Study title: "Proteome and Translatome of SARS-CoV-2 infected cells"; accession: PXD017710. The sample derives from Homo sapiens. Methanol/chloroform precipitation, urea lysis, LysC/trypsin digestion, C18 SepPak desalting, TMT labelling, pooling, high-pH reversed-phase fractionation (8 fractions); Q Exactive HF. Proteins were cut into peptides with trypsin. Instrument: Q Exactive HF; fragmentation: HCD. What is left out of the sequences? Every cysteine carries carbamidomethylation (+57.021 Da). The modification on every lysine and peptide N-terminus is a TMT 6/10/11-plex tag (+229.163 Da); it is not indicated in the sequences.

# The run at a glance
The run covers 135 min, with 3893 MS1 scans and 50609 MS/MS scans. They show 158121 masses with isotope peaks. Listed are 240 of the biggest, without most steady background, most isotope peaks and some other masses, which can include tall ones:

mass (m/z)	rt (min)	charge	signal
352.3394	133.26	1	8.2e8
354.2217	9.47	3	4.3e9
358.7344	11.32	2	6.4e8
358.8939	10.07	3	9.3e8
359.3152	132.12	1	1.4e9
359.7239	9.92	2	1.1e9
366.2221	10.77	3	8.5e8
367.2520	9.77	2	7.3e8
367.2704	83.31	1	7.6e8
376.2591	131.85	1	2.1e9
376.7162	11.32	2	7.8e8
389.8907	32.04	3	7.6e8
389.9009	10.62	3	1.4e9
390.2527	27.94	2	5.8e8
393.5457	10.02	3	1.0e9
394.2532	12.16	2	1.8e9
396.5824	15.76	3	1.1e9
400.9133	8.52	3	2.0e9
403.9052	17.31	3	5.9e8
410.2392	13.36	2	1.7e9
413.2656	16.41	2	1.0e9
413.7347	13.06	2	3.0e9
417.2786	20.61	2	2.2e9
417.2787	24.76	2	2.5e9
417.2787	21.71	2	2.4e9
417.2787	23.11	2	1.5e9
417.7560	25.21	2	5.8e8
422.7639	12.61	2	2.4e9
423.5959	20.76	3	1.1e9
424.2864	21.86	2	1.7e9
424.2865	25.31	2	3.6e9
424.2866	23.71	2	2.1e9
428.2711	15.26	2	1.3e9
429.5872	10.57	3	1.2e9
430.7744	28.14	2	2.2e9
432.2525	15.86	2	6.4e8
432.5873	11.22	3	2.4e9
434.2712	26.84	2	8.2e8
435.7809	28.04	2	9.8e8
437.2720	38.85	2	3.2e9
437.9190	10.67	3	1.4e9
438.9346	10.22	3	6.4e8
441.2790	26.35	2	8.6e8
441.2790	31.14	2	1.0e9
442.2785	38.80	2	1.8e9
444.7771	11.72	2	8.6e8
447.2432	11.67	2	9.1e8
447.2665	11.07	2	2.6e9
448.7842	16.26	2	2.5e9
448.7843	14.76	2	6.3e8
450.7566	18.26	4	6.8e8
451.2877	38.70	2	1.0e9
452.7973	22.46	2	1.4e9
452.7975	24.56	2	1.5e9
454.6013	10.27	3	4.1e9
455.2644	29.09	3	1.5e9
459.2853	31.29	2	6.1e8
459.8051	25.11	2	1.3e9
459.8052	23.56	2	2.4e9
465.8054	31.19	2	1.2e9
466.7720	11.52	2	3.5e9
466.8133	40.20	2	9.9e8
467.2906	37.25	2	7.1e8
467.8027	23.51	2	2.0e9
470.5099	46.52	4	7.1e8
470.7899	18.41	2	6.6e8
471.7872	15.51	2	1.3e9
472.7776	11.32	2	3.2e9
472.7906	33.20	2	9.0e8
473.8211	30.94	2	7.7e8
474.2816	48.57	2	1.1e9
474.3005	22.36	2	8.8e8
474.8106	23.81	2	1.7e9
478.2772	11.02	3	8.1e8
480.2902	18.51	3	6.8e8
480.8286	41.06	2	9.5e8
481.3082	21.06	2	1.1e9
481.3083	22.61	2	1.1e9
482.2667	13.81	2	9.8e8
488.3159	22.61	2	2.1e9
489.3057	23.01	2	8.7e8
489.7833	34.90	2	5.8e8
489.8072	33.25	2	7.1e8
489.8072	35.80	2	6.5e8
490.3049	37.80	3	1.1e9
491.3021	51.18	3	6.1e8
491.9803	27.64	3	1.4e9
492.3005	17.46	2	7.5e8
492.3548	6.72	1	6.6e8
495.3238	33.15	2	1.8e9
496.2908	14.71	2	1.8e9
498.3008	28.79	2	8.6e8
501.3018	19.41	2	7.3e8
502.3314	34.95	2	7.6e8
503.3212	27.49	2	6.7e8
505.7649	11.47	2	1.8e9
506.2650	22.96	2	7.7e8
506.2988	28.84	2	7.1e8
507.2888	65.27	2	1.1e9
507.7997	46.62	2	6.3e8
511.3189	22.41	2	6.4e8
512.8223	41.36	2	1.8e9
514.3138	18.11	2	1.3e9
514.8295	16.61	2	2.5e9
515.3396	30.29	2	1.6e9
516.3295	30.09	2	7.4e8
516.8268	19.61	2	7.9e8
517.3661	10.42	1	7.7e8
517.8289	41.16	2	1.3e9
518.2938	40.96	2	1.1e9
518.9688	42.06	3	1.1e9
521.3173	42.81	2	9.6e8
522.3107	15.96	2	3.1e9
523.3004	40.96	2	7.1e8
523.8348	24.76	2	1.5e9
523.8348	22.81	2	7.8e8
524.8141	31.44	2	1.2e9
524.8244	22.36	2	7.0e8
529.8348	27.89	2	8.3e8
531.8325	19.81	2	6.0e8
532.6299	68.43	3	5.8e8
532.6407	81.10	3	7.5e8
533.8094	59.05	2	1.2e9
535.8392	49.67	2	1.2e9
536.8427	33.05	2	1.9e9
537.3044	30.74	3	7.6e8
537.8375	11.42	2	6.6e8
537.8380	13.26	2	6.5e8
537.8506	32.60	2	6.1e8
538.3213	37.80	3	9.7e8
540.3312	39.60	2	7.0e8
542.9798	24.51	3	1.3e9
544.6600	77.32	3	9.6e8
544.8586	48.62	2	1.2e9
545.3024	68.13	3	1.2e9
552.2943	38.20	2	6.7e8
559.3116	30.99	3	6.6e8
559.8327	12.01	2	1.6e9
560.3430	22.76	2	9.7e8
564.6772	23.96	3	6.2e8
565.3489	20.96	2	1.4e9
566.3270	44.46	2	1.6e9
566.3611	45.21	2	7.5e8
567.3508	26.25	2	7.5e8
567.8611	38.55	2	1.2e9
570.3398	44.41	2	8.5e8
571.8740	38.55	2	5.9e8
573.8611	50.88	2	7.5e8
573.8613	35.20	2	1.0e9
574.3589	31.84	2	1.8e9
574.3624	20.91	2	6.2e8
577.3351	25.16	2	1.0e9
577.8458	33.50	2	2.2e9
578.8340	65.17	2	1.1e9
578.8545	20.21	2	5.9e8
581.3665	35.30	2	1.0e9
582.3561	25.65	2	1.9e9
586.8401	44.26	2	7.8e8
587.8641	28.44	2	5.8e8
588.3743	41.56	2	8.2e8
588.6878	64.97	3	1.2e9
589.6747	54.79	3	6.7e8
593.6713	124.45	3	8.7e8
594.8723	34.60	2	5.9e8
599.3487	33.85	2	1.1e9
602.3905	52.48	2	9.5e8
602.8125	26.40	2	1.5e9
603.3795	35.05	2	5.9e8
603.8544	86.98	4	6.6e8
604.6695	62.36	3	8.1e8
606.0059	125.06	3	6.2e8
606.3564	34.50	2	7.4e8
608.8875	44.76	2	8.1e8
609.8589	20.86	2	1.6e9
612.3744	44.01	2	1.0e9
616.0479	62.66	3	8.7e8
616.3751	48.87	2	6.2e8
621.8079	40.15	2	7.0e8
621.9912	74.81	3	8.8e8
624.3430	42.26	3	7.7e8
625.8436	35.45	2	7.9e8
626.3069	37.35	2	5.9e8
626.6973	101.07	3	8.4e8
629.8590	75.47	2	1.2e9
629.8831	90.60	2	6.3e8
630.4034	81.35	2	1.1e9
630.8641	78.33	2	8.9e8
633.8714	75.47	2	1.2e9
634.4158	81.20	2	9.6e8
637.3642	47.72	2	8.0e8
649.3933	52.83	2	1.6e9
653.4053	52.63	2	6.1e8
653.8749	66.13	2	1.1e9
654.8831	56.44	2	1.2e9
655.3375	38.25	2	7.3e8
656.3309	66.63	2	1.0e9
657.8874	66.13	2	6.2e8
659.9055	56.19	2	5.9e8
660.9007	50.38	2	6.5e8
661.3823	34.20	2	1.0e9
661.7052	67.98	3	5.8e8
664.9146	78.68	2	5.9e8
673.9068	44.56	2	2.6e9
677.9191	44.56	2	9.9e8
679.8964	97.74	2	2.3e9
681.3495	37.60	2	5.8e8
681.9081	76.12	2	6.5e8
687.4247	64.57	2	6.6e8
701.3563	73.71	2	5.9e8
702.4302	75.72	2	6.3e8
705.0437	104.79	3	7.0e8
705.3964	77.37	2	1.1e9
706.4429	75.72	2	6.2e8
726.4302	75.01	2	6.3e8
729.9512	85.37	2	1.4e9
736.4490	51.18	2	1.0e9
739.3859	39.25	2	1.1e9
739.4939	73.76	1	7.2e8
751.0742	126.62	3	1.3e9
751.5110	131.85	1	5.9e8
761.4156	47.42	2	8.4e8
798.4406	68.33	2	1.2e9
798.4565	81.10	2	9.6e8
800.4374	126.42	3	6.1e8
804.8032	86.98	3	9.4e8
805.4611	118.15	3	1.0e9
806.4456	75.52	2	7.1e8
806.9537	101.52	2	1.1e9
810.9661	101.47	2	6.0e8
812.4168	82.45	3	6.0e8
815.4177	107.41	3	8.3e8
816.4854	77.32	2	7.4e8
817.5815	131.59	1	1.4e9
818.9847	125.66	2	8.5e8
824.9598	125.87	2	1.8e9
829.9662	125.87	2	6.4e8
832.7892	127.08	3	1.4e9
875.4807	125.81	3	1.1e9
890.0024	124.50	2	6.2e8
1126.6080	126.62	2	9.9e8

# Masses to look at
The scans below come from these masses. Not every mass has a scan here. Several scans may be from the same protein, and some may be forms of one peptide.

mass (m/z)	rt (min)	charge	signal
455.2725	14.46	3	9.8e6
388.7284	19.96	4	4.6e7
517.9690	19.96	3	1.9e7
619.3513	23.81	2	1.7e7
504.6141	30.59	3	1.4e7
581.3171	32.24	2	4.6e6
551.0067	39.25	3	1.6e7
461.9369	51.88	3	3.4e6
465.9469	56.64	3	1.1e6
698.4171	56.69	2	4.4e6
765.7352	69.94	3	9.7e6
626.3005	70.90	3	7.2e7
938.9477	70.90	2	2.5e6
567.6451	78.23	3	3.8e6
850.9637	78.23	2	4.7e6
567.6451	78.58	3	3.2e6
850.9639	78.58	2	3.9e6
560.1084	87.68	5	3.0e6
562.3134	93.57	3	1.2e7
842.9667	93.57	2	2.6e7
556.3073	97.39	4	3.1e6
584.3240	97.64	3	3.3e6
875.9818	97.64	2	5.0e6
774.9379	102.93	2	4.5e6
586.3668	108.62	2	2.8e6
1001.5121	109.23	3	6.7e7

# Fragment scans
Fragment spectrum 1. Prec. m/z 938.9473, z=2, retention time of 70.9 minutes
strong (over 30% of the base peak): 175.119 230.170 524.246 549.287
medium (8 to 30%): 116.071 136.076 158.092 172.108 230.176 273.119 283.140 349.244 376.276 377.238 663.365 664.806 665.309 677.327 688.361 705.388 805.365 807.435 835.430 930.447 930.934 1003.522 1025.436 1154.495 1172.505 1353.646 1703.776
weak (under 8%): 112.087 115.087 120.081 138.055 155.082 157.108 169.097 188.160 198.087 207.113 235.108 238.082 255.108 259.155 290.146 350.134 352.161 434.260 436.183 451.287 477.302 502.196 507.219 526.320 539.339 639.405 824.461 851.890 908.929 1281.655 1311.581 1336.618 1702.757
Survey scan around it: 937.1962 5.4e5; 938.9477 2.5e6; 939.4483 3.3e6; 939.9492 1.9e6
Marked peaks:
112.087  imm. R-NH3
120.081  imm. F
136.076  imm. Y
157.108  y1-H2O
158.092  y1-NH3
169.097  PA internal
175.119  y1
207.113  AY-CO internal
230.170  cleaved tag
235.108  AY internal
273.119  y2-NH3
290.146  y2
349.244  a1
350.134  DAY internal
377.238  b1
434.260  b2
436.183  y3-NH3
502.196  PAMSD internal
507.219  y4-NH3
524.246  y4
549.287  b3
664.806  y11(2+)
665.309  y11(2+)+i
677.327  b10(2+)
688.361  b4-NH3
705.388  b4
835.430  b5-NH3
851.890  b13(2+)
1003.522  b7-NH3
1025.436  y9
1154.495  y10-H2O
1172.505  y10
1311.581  y11-NH3
1336.618  b10-NH3
1353.646  b10
Plausible peptides:
* FGDRFPAMSDAYDR, very high, 99%
Source protein: Purine nucleoside phosphorylase (PNP, P00491)

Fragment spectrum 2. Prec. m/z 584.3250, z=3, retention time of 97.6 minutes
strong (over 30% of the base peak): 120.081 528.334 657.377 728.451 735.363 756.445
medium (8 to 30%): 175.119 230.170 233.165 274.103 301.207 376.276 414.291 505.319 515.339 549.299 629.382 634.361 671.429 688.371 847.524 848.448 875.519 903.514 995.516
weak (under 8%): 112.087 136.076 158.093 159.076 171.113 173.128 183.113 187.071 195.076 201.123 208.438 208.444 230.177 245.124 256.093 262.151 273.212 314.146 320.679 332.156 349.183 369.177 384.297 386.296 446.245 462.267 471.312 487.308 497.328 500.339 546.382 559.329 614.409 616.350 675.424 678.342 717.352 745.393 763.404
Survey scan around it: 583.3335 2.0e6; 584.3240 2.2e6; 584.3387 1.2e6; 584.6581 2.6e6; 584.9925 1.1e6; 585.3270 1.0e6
Marked peaks:
112.087  imm. R-NH3
120.081  imm. F
158.093  y1-NH3
159.076  GE-CO internal
171.113  IG internal
173.128  SL-CO internal
175.119  y1
183.113  SL-H2O internal
187.071  GE internal
201.123  SL internal
230.170  cleaved tag
245.124  y2-NH3
256.093  GES-H2O internal
262.151  y2
273.212  a1
274.103  GES internal
301.207  b1
332.156  y3-NH3
349.183  y3
386.296  a2
414.291  b2
462.267  y4
500.339  a3
528.334  b3
549.299  y5
629.382  a4
657.377  b4
678.342  y6
717.352  y7-H2O
728.451  a5
735.363  y7
756.445  b5
848.448  y8
875.519  a6
903.514  b6
995.516  y9
Plausible peptides:
* ALNEVFIGESLSSR, very high, 99%
Source protein: NAD kinase 2, mitochondrial (NADK2, Q4G0N4)

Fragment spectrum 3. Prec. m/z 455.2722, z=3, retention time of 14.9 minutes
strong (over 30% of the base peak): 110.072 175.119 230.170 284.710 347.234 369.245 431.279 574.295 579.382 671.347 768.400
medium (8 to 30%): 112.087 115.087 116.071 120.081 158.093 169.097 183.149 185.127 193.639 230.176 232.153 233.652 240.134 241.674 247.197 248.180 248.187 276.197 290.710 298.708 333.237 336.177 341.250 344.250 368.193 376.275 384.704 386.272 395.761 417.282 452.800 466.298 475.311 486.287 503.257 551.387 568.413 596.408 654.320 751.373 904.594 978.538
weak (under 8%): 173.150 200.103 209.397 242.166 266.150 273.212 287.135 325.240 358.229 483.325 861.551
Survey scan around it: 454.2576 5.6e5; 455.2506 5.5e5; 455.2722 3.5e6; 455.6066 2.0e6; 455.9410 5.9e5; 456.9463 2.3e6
Marked peaks:
112.087  imm. R-NH3
158.093  y1-NH3
169.097  PA internal
175.119  y1
193.639  b1(2+)
200.103  AQ internal
230.170  cleaved tag
233.652  b2-NH3(2+)
240.134  PAA internal
242.166  b2(2+)
266.150  PPA internal
287.135  y2-NH3
298.708  b3(2+)
336.177  y6(2+)
347.234  b4(2+)
368.193  PAAQ internal
384.704  y7(2+)
386.272  b1
395.761  b5(2+)
431.279  b6(2+)
466.298  b2-NH3
483.325  b2
503.257  y4
568.413  a3
574.295  y5
579.382  b3-NH3
596.408  b3
654.320  y6-NH3
671.347  y6
751.373  y7-NH3
768.400  y7
861.551  b6
978.538  y9
Plausible peptides:
* RPLPPAAQER, very high, 99%
Source protein: Thymidylate synthase (TYMS, P04818)

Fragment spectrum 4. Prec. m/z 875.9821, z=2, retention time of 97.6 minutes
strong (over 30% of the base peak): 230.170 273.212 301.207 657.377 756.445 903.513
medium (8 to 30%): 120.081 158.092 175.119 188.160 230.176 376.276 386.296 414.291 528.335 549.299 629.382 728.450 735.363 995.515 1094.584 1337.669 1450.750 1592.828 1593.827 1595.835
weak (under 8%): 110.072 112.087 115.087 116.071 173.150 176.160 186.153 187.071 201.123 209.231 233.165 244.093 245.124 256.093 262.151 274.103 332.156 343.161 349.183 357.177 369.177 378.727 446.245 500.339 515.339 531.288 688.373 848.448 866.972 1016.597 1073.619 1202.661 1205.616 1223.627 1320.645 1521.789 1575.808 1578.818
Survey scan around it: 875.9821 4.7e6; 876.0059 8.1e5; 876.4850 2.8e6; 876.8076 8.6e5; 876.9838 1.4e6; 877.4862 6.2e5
Same neutral mass as scan 2, in a different charge state and at about the same time. Shared peaks include that scan's b6, y1, y2, y3, y5, y7, y8 and y9.
Marked peaks:
112.087  imm. R-NH3
120.081  imm. F
158.092  y1-NH3
175.119  y1
187.071  GE internal
201.123  SL internal
230.170  cleaved tag
244.093  NE internal
245.124  y2-NH3
256.093  GES-H2O internal
262.151  y2
273.212  a1
274.103  GES internal
301.207  b1
332.156  y3-NH3
343.161  NEV internal
349.183  y3
357.177  LNE internal
386.296  a2
414.291  b2
500.339  a3
528.335  b3
531.288  y5-H2O
549.299  y5
629.382  a4
657.377  b4
728.450  a5
735.363  y7
756.445  b5
848.448  y8
866.972  parent-H2O(2+)
903.513  b6
995.515  y9
1016.597  b7
1073.619  b8
1094.584  y10
1202.661  b9
1205.616  y11-H2O
1223.627  y11
1320.645  y12-NH3
1337.669  y12
1450.750  y13
Plausible peptides:
* ALNEVFIGESLSSR, very high, 99%
Source protein: NAD kinase 2, mitochondrial (NADK2, Q4G0N4)

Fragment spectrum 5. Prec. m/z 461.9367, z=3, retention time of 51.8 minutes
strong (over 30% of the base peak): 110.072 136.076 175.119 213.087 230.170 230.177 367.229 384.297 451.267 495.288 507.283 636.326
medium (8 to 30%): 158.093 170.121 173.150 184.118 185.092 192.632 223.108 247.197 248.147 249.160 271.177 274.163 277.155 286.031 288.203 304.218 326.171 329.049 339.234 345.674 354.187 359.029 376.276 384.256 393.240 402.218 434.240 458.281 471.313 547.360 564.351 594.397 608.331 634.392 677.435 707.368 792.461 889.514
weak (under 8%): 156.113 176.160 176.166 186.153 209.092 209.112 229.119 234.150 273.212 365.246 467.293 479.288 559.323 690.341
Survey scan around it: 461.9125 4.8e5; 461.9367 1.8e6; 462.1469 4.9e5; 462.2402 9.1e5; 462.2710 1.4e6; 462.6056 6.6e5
Marked peaks:
110.072  imm. H
136.076  imm. Y
158.093  y1-NH3
175.119  y1
184.118  b1(2+)
185.092  PD-CO internal
213.087  PD internal
229.119  DL internal
230.170  cleaved tag
248.147  b2(2+)
249.160  IY-CO internal
271.177  y2-NH3
274.163  y4-NH3(2+)
277.155  IY internal
288.203  y2
326.171  PDL internal
339.234  a1
345.674  b4-NH3(2+)
354.187  b4(2+)
367.229  b1
402.218  b5-NH3(2+)
434.240  y3-NH3
451.267  y3
467.293  a2
495.288  b2
564.351  y4
677.435  y5
690.341  b4-NH3
707.368  b4
792.461  y6
889.514  y7
Plausible peptides:
* HQPDLIYLR, very high, 99%
Source protein: Sodium bicarbonate cotransporter 3 (SLC4A7, Q9Y6M7)

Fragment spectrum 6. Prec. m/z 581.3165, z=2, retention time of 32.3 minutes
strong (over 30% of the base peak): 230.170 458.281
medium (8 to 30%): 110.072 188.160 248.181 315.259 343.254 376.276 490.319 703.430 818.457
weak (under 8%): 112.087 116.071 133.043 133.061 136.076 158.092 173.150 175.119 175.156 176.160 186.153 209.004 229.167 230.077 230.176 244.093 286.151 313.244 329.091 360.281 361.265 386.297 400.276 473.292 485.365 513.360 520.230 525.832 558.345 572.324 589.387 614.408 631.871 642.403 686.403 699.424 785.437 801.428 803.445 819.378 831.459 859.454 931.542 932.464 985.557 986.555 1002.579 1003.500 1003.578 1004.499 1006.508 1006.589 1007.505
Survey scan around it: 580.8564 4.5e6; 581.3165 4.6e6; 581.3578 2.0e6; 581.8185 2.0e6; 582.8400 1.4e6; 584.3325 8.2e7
Marked peaks:
112.087  imm. R-NH3
133.043  imm. C(cam)
158.092  y1-NH3
175.119  y1
230.170  cleaved tag
286.151  y2-NH3
315.259  a1
343.254  b1
400.276  b2
485.365  a3
513.360  b3
520.230  y4
614.408  a4
642.403  b4
699.424  b5
819.378  y7
831.459  a6
859.454  b6
Plausible peptides:
* LGLEGCQR, very high, 99%
Source protein: Exosome complex component MTR3 (EXOSC6, Q5RKV6)

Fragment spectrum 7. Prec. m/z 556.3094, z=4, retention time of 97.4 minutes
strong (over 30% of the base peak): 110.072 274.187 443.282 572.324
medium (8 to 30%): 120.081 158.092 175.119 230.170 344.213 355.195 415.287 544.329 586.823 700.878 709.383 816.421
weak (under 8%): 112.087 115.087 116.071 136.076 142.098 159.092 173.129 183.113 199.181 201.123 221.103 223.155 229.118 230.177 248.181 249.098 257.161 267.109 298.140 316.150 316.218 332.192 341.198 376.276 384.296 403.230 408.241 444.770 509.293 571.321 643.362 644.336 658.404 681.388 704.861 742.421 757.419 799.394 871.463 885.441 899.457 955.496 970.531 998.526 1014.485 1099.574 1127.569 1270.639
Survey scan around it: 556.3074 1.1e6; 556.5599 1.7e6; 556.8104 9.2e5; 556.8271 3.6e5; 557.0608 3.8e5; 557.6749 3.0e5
Marked peaks:
110.072  imm. H
112.087  imm. R-NH3
158.092  y1-NH3
173.129  SL-CO internal
175.119  y1
183.113  SL-H2O internal
201.123  SL internal
229.118  VE internal
230.170  cleaved tag
249.098  EH-H2O internal
257.161  y2-NH3
267.109  EH internal
274.187  y2
298.140  IDS-H2O internal
316.150  IDS internal
316.218  a1
344.213  b1
355.195  b4(2+)
403.230  y3
415.287  a2
443.282  b2
544.329  a3
572.324  b3
586.823  y10(2+)
644.336  y11(2+)
681.388  a4
700.878  y12(2+)
709.383  b4
757.419  y13(2+)
799.394  y7-NH3
816.421  y7
955.496  y8-NH3
1270.639  y11-NH3
Plausible peptides:
* NVEHIIDSLRNEGIEVR, very high, 99%
Source protein: NAD kinase 2, mitochondrial (NADK2, Q4G0N4)

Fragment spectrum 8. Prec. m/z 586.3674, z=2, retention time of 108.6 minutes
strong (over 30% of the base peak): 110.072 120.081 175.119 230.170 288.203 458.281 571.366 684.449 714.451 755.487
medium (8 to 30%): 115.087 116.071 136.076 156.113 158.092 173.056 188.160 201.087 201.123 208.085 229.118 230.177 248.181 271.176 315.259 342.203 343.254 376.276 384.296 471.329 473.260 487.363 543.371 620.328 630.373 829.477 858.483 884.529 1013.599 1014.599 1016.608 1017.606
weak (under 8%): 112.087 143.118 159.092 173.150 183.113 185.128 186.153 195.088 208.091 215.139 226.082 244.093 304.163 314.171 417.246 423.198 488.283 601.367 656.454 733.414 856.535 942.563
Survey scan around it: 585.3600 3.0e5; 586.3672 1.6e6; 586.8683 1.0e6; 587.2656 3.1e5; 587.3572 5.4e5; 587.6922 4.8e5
Marked peaks:
112.087  imm. R-NH3
158.092  y1-NH3
175.119  y1
185.128  IA internal
201.087  AE internal
201.123  DI-CO internal
229.118  DI internal
230.170  cleaved tag
271.176  y2-NH3
288.203  y2
314.171  IAE internal
315.259  a1
342.203  DII internal
343.254  b1
417.246  y3
458.281  b2
488.283  y4
543.371  a3
571.366  b3
601.367  y5
656.454  a4
684.449  b4
714.451  y6
755.487  b5
829.477  y7
856.535  a6
884.529  b6
Plausible peptides:
* IDIIAELR, very high, 99%
Source protein: rRNA N(6)-adenosine-methyltransferase METTL5 (METTL5, Q9NRN9)

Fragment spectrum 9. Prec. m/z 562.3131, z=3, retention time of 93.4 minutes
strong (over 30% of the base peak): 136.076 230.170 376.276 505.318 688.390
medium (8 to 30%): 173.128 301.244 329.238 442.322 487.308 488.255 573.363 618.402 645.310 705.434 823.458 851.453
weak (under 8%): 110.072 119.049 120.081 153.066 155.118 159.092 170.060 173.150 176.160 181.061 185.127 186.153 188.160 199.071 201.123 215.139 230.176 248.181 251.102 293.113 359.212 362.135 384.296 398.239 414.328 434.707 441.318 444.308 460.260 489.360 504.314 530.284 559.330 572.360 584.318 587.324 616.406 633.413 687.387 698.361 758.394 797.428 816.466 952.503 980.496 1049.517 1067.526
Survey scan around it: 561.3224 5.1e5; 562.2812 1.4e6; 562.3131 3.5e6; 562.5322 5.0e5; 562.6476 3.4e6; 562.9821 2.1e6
Marked peaks:
136.076  imm. Y
173.128  SL-CO internal
201.123  SL internal
230.170  cleaved tag
293.113  YE internal
301.244  a1
329.238  b1
376.276  y1
414.328  a2
442.322  b2
487.308  y2-H2O
505.318  y2
573.363  b3
618.402  y3
688.390  b4
705.434  y4
816.466  y5-H2O
823.458  a5
851.453  b5
952.503  a6
980.496  b6
1049.517  b7-H2O
1067.526  b7
Plausible peptides:
* VIMDYESLEK, very high, 99%
Source protein: Purine nucleoside phosphorylase (PNP, P00491)

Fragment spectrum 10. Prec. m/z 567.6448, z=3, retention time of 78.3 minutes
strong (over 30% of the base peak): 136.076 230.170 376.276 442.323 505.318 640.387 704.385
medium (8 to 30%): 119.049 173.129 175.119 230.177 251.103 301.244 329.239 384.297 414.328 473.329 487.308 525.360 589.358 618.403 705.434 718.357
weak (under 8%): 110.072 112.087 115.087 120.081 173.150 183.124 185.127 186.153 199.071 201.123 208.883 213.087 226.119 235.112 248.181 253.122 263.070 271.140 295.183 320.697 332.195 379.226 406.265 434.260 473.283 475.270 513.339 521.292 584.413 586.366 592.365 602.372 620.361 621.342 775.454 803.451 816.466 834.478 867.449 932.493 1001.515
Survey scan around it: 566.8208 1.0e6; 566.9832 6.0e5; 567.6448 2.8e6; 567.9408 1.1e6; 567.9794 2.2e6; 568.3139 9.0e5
Relative to scan 9, this peptide measures about 16.00 Da heavier. Shared peaks include that scan's b1, b2, y1, y2, y3 and y4. Shifted by that mass: scan 9's b3 to 589.358, b4 to 704.385, b5 to 867.449.
Marked peaks:
136.076  imm. Y
173.129  SL-CO internal
201.123  SL internal
230.170  cleaved tag
263.070  M[Oxidation]D internal
301.244  a1
329.239  b1
376.276  y1
414.328  a2
442.323  b2
487.308  y2-H2O
505.318  y2
525.360  b3-CH4SO
589.358  b3
618.403  y3
640.387  b4-CH4SO
704.385  b4
705.434  y4
803.451  b5-CH4SO
816.466  y5-H2O
834.478  y5
867.449  b5
932.493  b6-CH4SO
Plausible peptides:
* VIM[Oxidation]DYESLEK, very high, 99%
Source protein: Purine nucleoside phosphorylase (PNP, P00491)

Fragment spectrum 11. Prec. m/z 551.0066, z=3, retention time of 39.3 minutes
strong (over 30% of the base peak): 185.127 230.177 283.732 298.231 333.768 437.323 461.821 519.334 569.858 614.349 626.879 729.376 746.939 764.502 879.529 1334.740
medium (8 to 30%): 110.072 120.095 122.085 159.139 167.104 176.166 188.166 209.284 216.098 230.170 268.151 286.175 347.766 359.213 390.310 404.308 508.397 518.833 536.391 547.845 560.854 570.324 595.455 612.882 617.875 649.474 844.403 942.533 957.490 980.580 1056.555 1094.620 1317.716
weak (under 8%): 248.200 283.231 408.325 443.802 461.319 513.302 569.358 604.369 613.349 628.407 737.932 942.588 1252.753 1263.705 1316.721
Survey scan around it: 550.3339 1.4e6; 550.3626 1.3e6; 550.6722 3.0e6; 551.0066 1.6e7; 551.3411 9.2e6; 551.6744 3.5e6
Marked peaks: no assignments
Plausible peptides: unidentified

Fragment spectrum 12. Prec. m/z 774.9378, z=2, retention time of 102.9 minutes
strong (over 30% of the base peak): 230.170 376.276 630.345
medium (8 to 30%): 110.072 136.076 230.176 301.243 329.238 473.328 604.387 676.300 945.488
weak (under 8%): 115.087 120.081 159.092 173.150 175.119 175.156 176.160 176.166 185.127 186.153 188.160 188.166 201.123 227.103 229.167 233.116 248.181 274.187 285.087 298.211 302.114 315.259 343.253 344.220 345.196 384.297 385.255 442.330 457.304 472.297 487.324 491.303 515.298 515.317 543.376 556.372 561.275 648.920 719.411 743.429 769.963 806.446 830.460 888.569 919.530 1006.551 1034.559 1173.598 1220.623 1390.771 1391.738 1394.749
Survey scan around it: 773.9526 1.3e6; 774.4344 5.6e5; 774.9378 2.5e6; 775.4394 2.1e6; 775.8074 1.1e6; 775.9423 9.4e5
Marked peaks:
159.092  imm. W
230.170  cleaved tag
301.243  a1
329.238  b1
376.276  y1
487.324  a2
491.303  y2
515.317  b2
604.387  y3
630.345  b3
719.411  y4
743.429  b4
806.446  y5
830.460  b5
919.530  y6
945.488  b6
1034.559  y7
1173.598  b8
Plausible peptides:
* VWDLSDIDK, very high, 99%
Source protein: Epidermal growth factor receptor substrate 15-like 1 (EPS15L1, Q9UBC2)

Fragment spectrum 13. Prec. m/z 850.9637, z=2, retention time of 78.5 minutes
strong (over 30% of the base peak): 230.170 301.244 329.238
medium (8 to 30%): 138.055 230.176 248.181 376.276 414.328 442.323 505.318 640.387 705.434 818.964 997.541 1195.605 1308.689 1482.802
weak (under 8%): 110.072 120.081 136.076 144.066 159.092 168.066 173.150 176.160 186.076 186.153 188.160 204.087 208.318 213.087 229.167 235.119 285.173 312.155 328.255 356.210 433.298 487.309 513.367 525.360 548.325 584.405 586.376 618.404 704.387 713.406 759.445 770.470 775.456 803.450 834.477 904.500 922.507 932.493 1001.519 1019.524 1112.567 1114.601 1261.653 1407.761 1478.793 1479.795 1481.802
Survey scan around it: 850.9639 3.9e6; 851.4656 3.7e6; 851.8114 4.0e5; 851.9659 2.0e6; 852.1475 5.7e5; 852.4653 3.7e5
Same neutral mass as scan 10, at another charge and at about the same time. Shared peaks include that scan's b1, b2, b4, y1, y2, y3, y4 and y5.
Marked peaks:
136.076  imm. Y
230.170  cleaved tag
301.244  a1
329.238  b1
376.276  y1
414.328  a2
442.323  b2
487.309  y2-H2O
505.318  y2
525.360  b3-CH4SO
618.404  y3
640.387  b4-CH4SO
704.387  b4
705.434  y4
803.450  b5-CH4SO
818.964  parent-CH4SO(2+)
834.477  y5
932.493  b6-CH4SO
997.541  y6
1019.524  b7-CH4SO
1112.567  y7
1195.605  y8-CH4SO
1261.653  b9-CH4SO
1308.689  y9-CH4SO
Plausible peptides:
* VIM[Oxidation]DYESLEK, very high, 99%
Source protein: Purine nucleoside phosphorylase (PNP, P00491)

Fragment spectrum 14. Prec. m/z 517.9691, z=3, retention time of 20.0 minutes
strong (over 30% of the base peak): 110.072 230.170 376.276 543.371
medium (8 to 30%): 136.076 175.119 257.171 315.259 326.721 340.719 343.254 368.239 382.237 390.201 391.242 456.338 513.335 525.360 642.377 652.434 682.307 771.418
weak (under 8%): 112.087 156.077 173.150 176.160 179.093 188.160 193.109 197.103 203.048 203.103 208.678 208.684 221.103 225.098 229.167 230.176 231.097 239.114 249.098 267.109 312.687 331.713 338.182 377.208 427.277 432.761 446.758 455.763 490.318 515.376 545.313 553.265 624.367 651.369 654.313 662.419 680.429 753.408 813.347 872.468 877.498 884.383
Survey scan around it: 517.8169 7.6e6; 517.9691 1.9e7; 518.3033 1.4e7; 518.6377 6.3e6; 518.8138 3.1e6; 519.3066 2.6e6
Marked peaks:
110.072  imm. H
197.103  SH-CO internal
203.103  TE-CO internal
221.103  HT-H2O internal
225.098  SH internal
230.170  cleaved tag
231.097  TE internal
239.114  HT internal
249.098  EH-H2O internal
257.171  y2(2+)
267.109  EH internal
312.687  y3-H2O(2+)
315.259  a1
331.713  b4-H2O(2+)
338.182  LSH internal
340.719  b4(2+)
343.254  b1
376.276  y1
377.208  y4-H2O(2+)
382.237  b5-H2O(2+)
391.242  b5(2+)
446.758  b6-H2O(2+)
455.763  b6(2+)
456.338  b2
513.335  y2
515.376  a3
525.360  b3-H2O
543.371  b3
624.367  y3-H2O
642.377  y3
652.434  a4
662.419  b4-H2O
680.429  b4
753.408  y4-H2O
771.418  y4
872.468  y5
Plausible peptides:
* ILSHTEEHK, very high, 99%
Source protein: Very-long-chain (3R)-3-hydroxyacyl-CoA dehydratase 2 (HACD2, Q6Y1H2)

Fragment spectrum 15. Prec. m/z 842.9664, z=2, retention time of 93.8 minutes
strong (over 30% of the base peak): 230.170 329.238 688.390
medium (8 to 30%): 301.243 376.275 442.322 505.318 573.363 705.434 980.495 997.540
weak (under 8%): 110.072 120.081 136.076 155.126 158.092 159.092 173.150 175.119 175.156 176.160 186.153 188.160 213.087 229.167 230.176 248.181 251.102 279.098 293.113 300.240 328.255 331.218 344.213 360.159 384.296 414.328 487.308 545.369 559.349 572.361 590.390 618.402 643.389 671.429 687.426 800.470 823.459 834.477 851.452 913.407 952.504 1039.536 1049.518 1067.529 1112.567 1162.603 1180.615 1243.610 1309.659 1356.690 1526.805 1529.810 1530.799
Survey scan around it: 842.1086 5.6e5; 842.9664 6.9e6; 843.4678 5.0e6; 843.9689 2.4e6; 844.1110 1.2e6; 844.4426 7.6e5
The same neutral mass as scan 9, at another charge and at about the same time. Shared peaks include scan 9's b4, b5, b6, b7, y1, y2, y3 and y4.
Marked peaks:
136.076  imm. Y
230.170  cleaved tag
251.102  DY-CO internal
279.098  DY internal
293.113  YE internal
301.243  a1
329.238  b1
360.159  IMD internal
376.275  y1
414.328  a2
442.322  b2
487.308  y2-H2O
505.318  y2
545.369  a3
573.363  b3
618.402  y3
687.426  y4-H2O
688.390  b4
705.434  y4
823.459  a5
834.477  y5
851.452  b5
952.504  a6
980.495  b6
997.540  y6
1039.536  a7
1049.518  b7-H2O
1067.529  b7
1112.567  y7
1162.603  b8-H2O
1180.615  b8
1243.610  y8
1309.659  b9
1356.690  y9
Plausible peptides:
* VIMDYESLEK, very high, 99%
Source protein: Purine nucleoside phosphorylase (PNP, P00491)

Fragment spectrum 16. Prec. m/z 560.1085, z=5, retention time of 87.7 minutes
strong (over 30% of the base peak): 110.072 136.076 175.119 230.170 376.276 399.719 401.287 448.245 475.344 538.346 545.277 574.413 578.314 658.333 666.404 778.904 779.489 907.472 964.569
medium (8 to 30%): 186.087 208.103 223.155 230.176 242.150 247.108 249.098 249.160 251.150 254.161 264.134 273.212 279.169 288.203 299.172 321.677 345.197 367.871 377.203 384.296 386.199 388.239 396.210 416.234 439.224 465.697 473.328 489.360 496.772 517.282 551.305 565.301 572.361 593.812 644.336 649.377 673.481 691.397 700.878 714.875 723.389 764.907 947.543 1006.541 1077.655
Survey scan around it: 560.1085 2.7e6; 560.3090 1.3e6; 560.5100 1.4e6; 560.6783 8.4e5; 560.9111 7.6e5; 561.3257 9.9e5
Marked peaks:
110.072  imm. H
136.076  imm. Y
175.119  y1
186.087  GQ internal
223.155  HI-CO internal
230.170  cleaved tag
242.150  LQ internal
251.150  HI internal
254.161  PR internal
288.203  y2
299.172  LGQ internal
345.197  b1
377.203  b8(3+)
388.239  a2
396.210  b9(3+)
399.719  b5(2+)
401.287  y3
416.234  b2
439.224  b10(3+)
448.245  b6(2+)
496.772  b7(2+)
517.282  a3
538.346  y4
545.277  b3
565.301  b8(2+)
593.812  b9(2+)
649.377  y5-NH3
658.333  b10(2+)
666.404  y5
714.875  b11(2+)
778.904  b12(2+)
779.489  y6
947.543  y8-NH3
964.569  y8
1077.655  y9
Plausible peptides:
* DAEPRPPHGELQYLGQIQHILR, very high, 99%
Source protein: Thymidylate synthase (TYMS, P04818)

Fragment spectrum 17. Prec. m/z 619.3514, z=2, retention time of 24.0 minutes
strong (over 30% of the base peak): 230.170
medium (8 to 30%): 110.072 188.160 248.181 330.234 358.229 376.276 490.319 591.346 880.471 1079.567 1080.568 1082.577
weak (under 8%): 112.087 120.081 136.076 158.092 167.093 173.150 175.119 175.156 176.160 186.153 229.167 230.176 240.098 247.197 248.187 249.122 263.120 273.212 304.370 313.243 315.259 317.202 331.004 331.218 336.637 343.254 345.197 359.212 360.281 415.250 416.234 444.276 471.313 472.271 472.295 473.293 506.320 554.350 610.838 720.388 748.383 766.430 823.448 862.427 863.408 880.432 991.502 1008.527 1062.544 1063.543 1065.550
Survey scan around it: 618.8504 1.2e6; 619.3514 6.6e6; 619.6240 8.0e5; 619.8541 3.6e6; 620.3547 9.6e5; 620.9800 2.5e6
Marked peaks:
120.081  imm. F
230.170  cleaved tag
330.234  a1
358.229  b1
376.276  y1
415.250  b2
444.276  a3
472.271  b3
473.293  y2-NH3
490.319  y2
610.838  parent-NH3(2+)
720.388  a5
748.383  b5
766.430  y4
823.448  y5
862.427  b6
880.471  y6
Plausible peptides:
* QGGFENK, very high, 98%
Source protein: Gasdermin-E (GSDME, O60443)

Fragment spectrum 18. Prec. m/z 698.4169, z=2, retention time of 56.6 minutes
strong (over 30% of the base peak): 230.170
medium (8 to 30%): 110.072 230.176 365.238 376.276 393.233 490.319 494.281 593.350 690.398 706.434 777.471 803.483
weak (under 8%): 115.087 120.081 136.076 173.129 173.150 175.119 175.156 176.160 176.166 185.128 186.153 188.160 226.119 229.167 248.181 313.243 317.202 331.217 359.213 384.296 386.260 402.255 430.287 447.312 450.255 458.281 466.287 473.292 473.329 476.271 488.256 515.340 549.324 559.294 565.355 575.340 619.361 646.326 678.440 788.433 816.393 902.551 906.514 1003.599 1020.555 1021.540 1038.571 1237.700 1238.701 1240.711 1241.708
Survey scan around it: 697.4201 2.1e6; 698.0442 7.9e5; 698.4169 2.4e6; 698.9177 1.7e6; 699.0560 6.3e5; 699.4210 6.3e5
Marked peaks:
136.076  imm. Y
185.128  LA internal
230.170  cleaved tag
365.238  a1
376.276  y1
393.233  b1
466.287  a2
473.292  y2-NH3
476.271  b2-H2O
490.319  y2
494.281  b2
565.355  a3
575.340  b3-H2O
593.350  b3
619.361  y3
678.440  a4
690.398  y4
706.434  b4
777.471  b5
803.483  y5
902.551  y6
906.514  b6
1003.599  y7
1020.555  b7
Plausible peptides:
* YTVLAENK, very high, 99%
Source protein: Splicing factor, suppressor of white-apricot homolog (SFSWAP, Q12872)

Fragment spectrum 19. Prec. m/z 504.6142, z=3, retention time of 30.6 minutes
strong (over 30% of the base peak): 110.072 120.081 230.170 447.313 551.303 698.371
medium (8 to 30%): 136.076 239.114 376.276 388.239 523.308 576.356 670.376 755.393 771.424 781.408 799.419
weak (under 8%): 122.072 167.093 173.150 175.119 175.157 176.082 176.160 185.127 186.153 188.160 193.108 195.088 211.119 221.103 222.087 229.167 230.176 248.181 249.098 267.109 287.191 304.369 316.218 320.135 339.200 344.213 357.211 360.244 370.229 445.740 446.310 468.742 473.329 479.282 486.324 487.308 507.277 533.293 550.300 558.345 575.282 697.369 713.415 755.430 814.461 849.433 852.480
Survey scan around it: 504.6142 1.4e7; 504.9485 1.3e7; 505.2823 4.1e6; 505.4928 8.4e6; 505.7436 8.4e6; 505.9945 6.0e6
Marked peaks:
110.072  imm. H
120.081  imm. F
136.076  imm. Y
211.119  TH-CO internal
221.103  TH-H2O internal
230.170  cleaved tag
239.114  TH internal
249.098  HE-H2O internal
267.109  HE internal
287.191  b1
357.211  y4(2+)
360.244  a2
370.229  b2-H2O
376.276  y1
388.239  b2
447.313  y2
468.742  b6(2+)
523.308  a3
533.293  b3-H2O
551.303  b3
558.345  y3-H2O
576.356  y3
670.376  a4
698.371  b4
713.415  y4
771.424  a5
781.408  b5-H2O
799.419  b5
814.461  y5
Plausible peptides:
* GTYFTHEAK, very high, 99%
Source protein: Cell adhesion molecule 1 (CADM1, Q9BY67)

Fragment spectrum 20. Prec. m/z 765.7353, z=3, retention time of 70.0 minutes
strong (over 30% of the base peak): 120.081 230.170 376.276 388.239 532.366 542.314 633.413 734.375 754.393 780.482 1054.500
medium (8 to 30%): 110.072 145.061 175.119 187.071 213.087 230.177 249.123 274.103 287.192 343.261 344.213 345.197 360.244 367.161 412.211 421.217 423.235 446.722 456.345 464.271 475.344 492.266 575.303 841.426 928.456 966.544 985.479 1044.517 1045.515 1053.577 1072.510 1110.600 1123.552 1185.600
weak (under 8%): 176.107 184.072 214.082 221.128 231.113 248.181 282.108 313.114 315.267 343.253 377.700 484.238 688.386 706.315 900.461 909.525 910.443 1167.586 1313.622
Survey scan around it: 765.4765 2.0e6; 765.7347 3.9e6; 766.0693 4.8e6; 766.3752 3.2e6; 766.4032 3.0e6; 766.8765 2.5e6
Marked peaks:
120.081  imm. F
145.061  SG internal
187.071  GE internal
213.087  PD internal
221.128  FT-CO internal
230.170  cleaved tag
231.113  FT-H2O internal
249.123  FT internal
274.103  SGE internal
287.192  b1
360.244  a2
367.161  PGPD internal
376.276  y1
388.239  b2
475.344  y2
532.366  y3
542.314  b4
633.413  y4
754.393  b6
780.482  y5
841.426  b7
900.461  a8
909.525  y6
910.443  b8-H2O
928.456  b8
966.544  y7
985.479  b9
1044.517  a10
1053.577  y8
1054.500  b10-H2O
1072.510  b10
1110.600  y9
1167.586  b11-H2O
1185.600  b11
Plausible peptides:
* GTPGPDSSGSLGSGEFTGVK, very high, 99%
Source protein: Epidermal growth factor receptor substrate 15-like 1 (EPS15L1, Q9UBC2)

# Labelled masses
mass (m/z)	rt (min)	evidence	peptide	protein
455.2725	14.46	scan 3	RPLPPAAQER	TYMS
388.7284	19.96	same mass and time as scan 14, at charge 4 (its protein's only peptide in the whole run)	ILSHTEEHK	HACD2 (rests on one peptide)
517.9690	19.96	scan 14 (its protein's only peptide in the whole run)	ILSHTEEHK	HACD2 (rests on one peptide)
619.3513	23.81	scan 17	QGGFENK	GSDME
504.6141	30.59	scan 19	GTYFTHEAK	CADM1
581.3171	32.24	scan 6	LGLEGCQR	EXOSC6
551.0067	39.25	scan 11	unassigned	-
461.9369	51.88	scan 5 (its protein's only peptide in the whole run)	HQPDLIYLR	SLC4A7 (rests on one peptide)
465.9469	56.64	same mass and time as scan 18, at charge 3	YTVLAENK	SFSWAP
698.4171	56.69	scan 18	YTVLAENK	SFSWAP
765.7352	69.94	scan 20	GTPGPDSSGSLGSGEFTGVK	EPS15L1
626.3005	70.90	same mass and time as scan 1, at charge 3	FGDRFPAMSDAYDR	PNP
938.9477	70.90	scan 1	FGDRFPAMSDAYDR	PNP
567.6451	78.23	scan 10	VIM[Oxidation]DYESLEK	PNP
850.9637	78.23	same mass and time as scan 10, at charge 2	VIM[Oxidation]DYESLEK	PNP
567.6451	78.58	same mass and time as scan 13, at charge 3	VIM[Oxidation]DYESLEK	PNP
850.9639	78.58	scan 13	VIM[Oxidation]DYESLEK	PNP
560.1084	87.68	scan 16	DAEPRPPHGELQYLGQIQHILR	TYMS
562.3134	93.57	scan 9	VIMDYESLEK	PNP
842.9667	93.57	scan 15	VIMDYESLEK	PNP
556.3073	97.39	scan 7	NVEHIIDSLRNEGIEVR	NADK2
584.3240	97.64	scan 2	ALNEVFIGESLSSR	NADK2
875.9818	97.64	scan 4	ALNEVFIGESLSSR	NADK2
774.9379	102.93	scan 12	VWDLSDIDK	EPS15L1
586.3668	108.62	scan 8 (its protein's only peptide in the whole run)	IDIIAELR	METTL5 (rests on one peptide)
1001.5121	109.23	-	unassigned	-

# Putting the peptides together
- Scans 1, 9, 10, 13 and 15: 2 peptides of Purine nucleoside phosphorylase (PNP, P00491). These scans cover residues 155-168 and 245-254 of its 289 residues.
- Scans 2, 4 and 7: 2 peptides of NAD kinase 2, mitochondrial (NADK2, Q4G0N4). These scans cover residues 121-137 and 274-287 of its 442 residues.
- Scans 3 and 16: 2 peptides of Thymidylate synthase (TYMS, P04818). These scans cover residues 11-42 of its 313 residues.
- Scans 12 and 20: 2 peptides of Epidermal growth factor receptor substrate 15-like 1 (EPS15L1, Q9UBC2). These scans cover residues 167-175 and 365-384 of its 864 residues.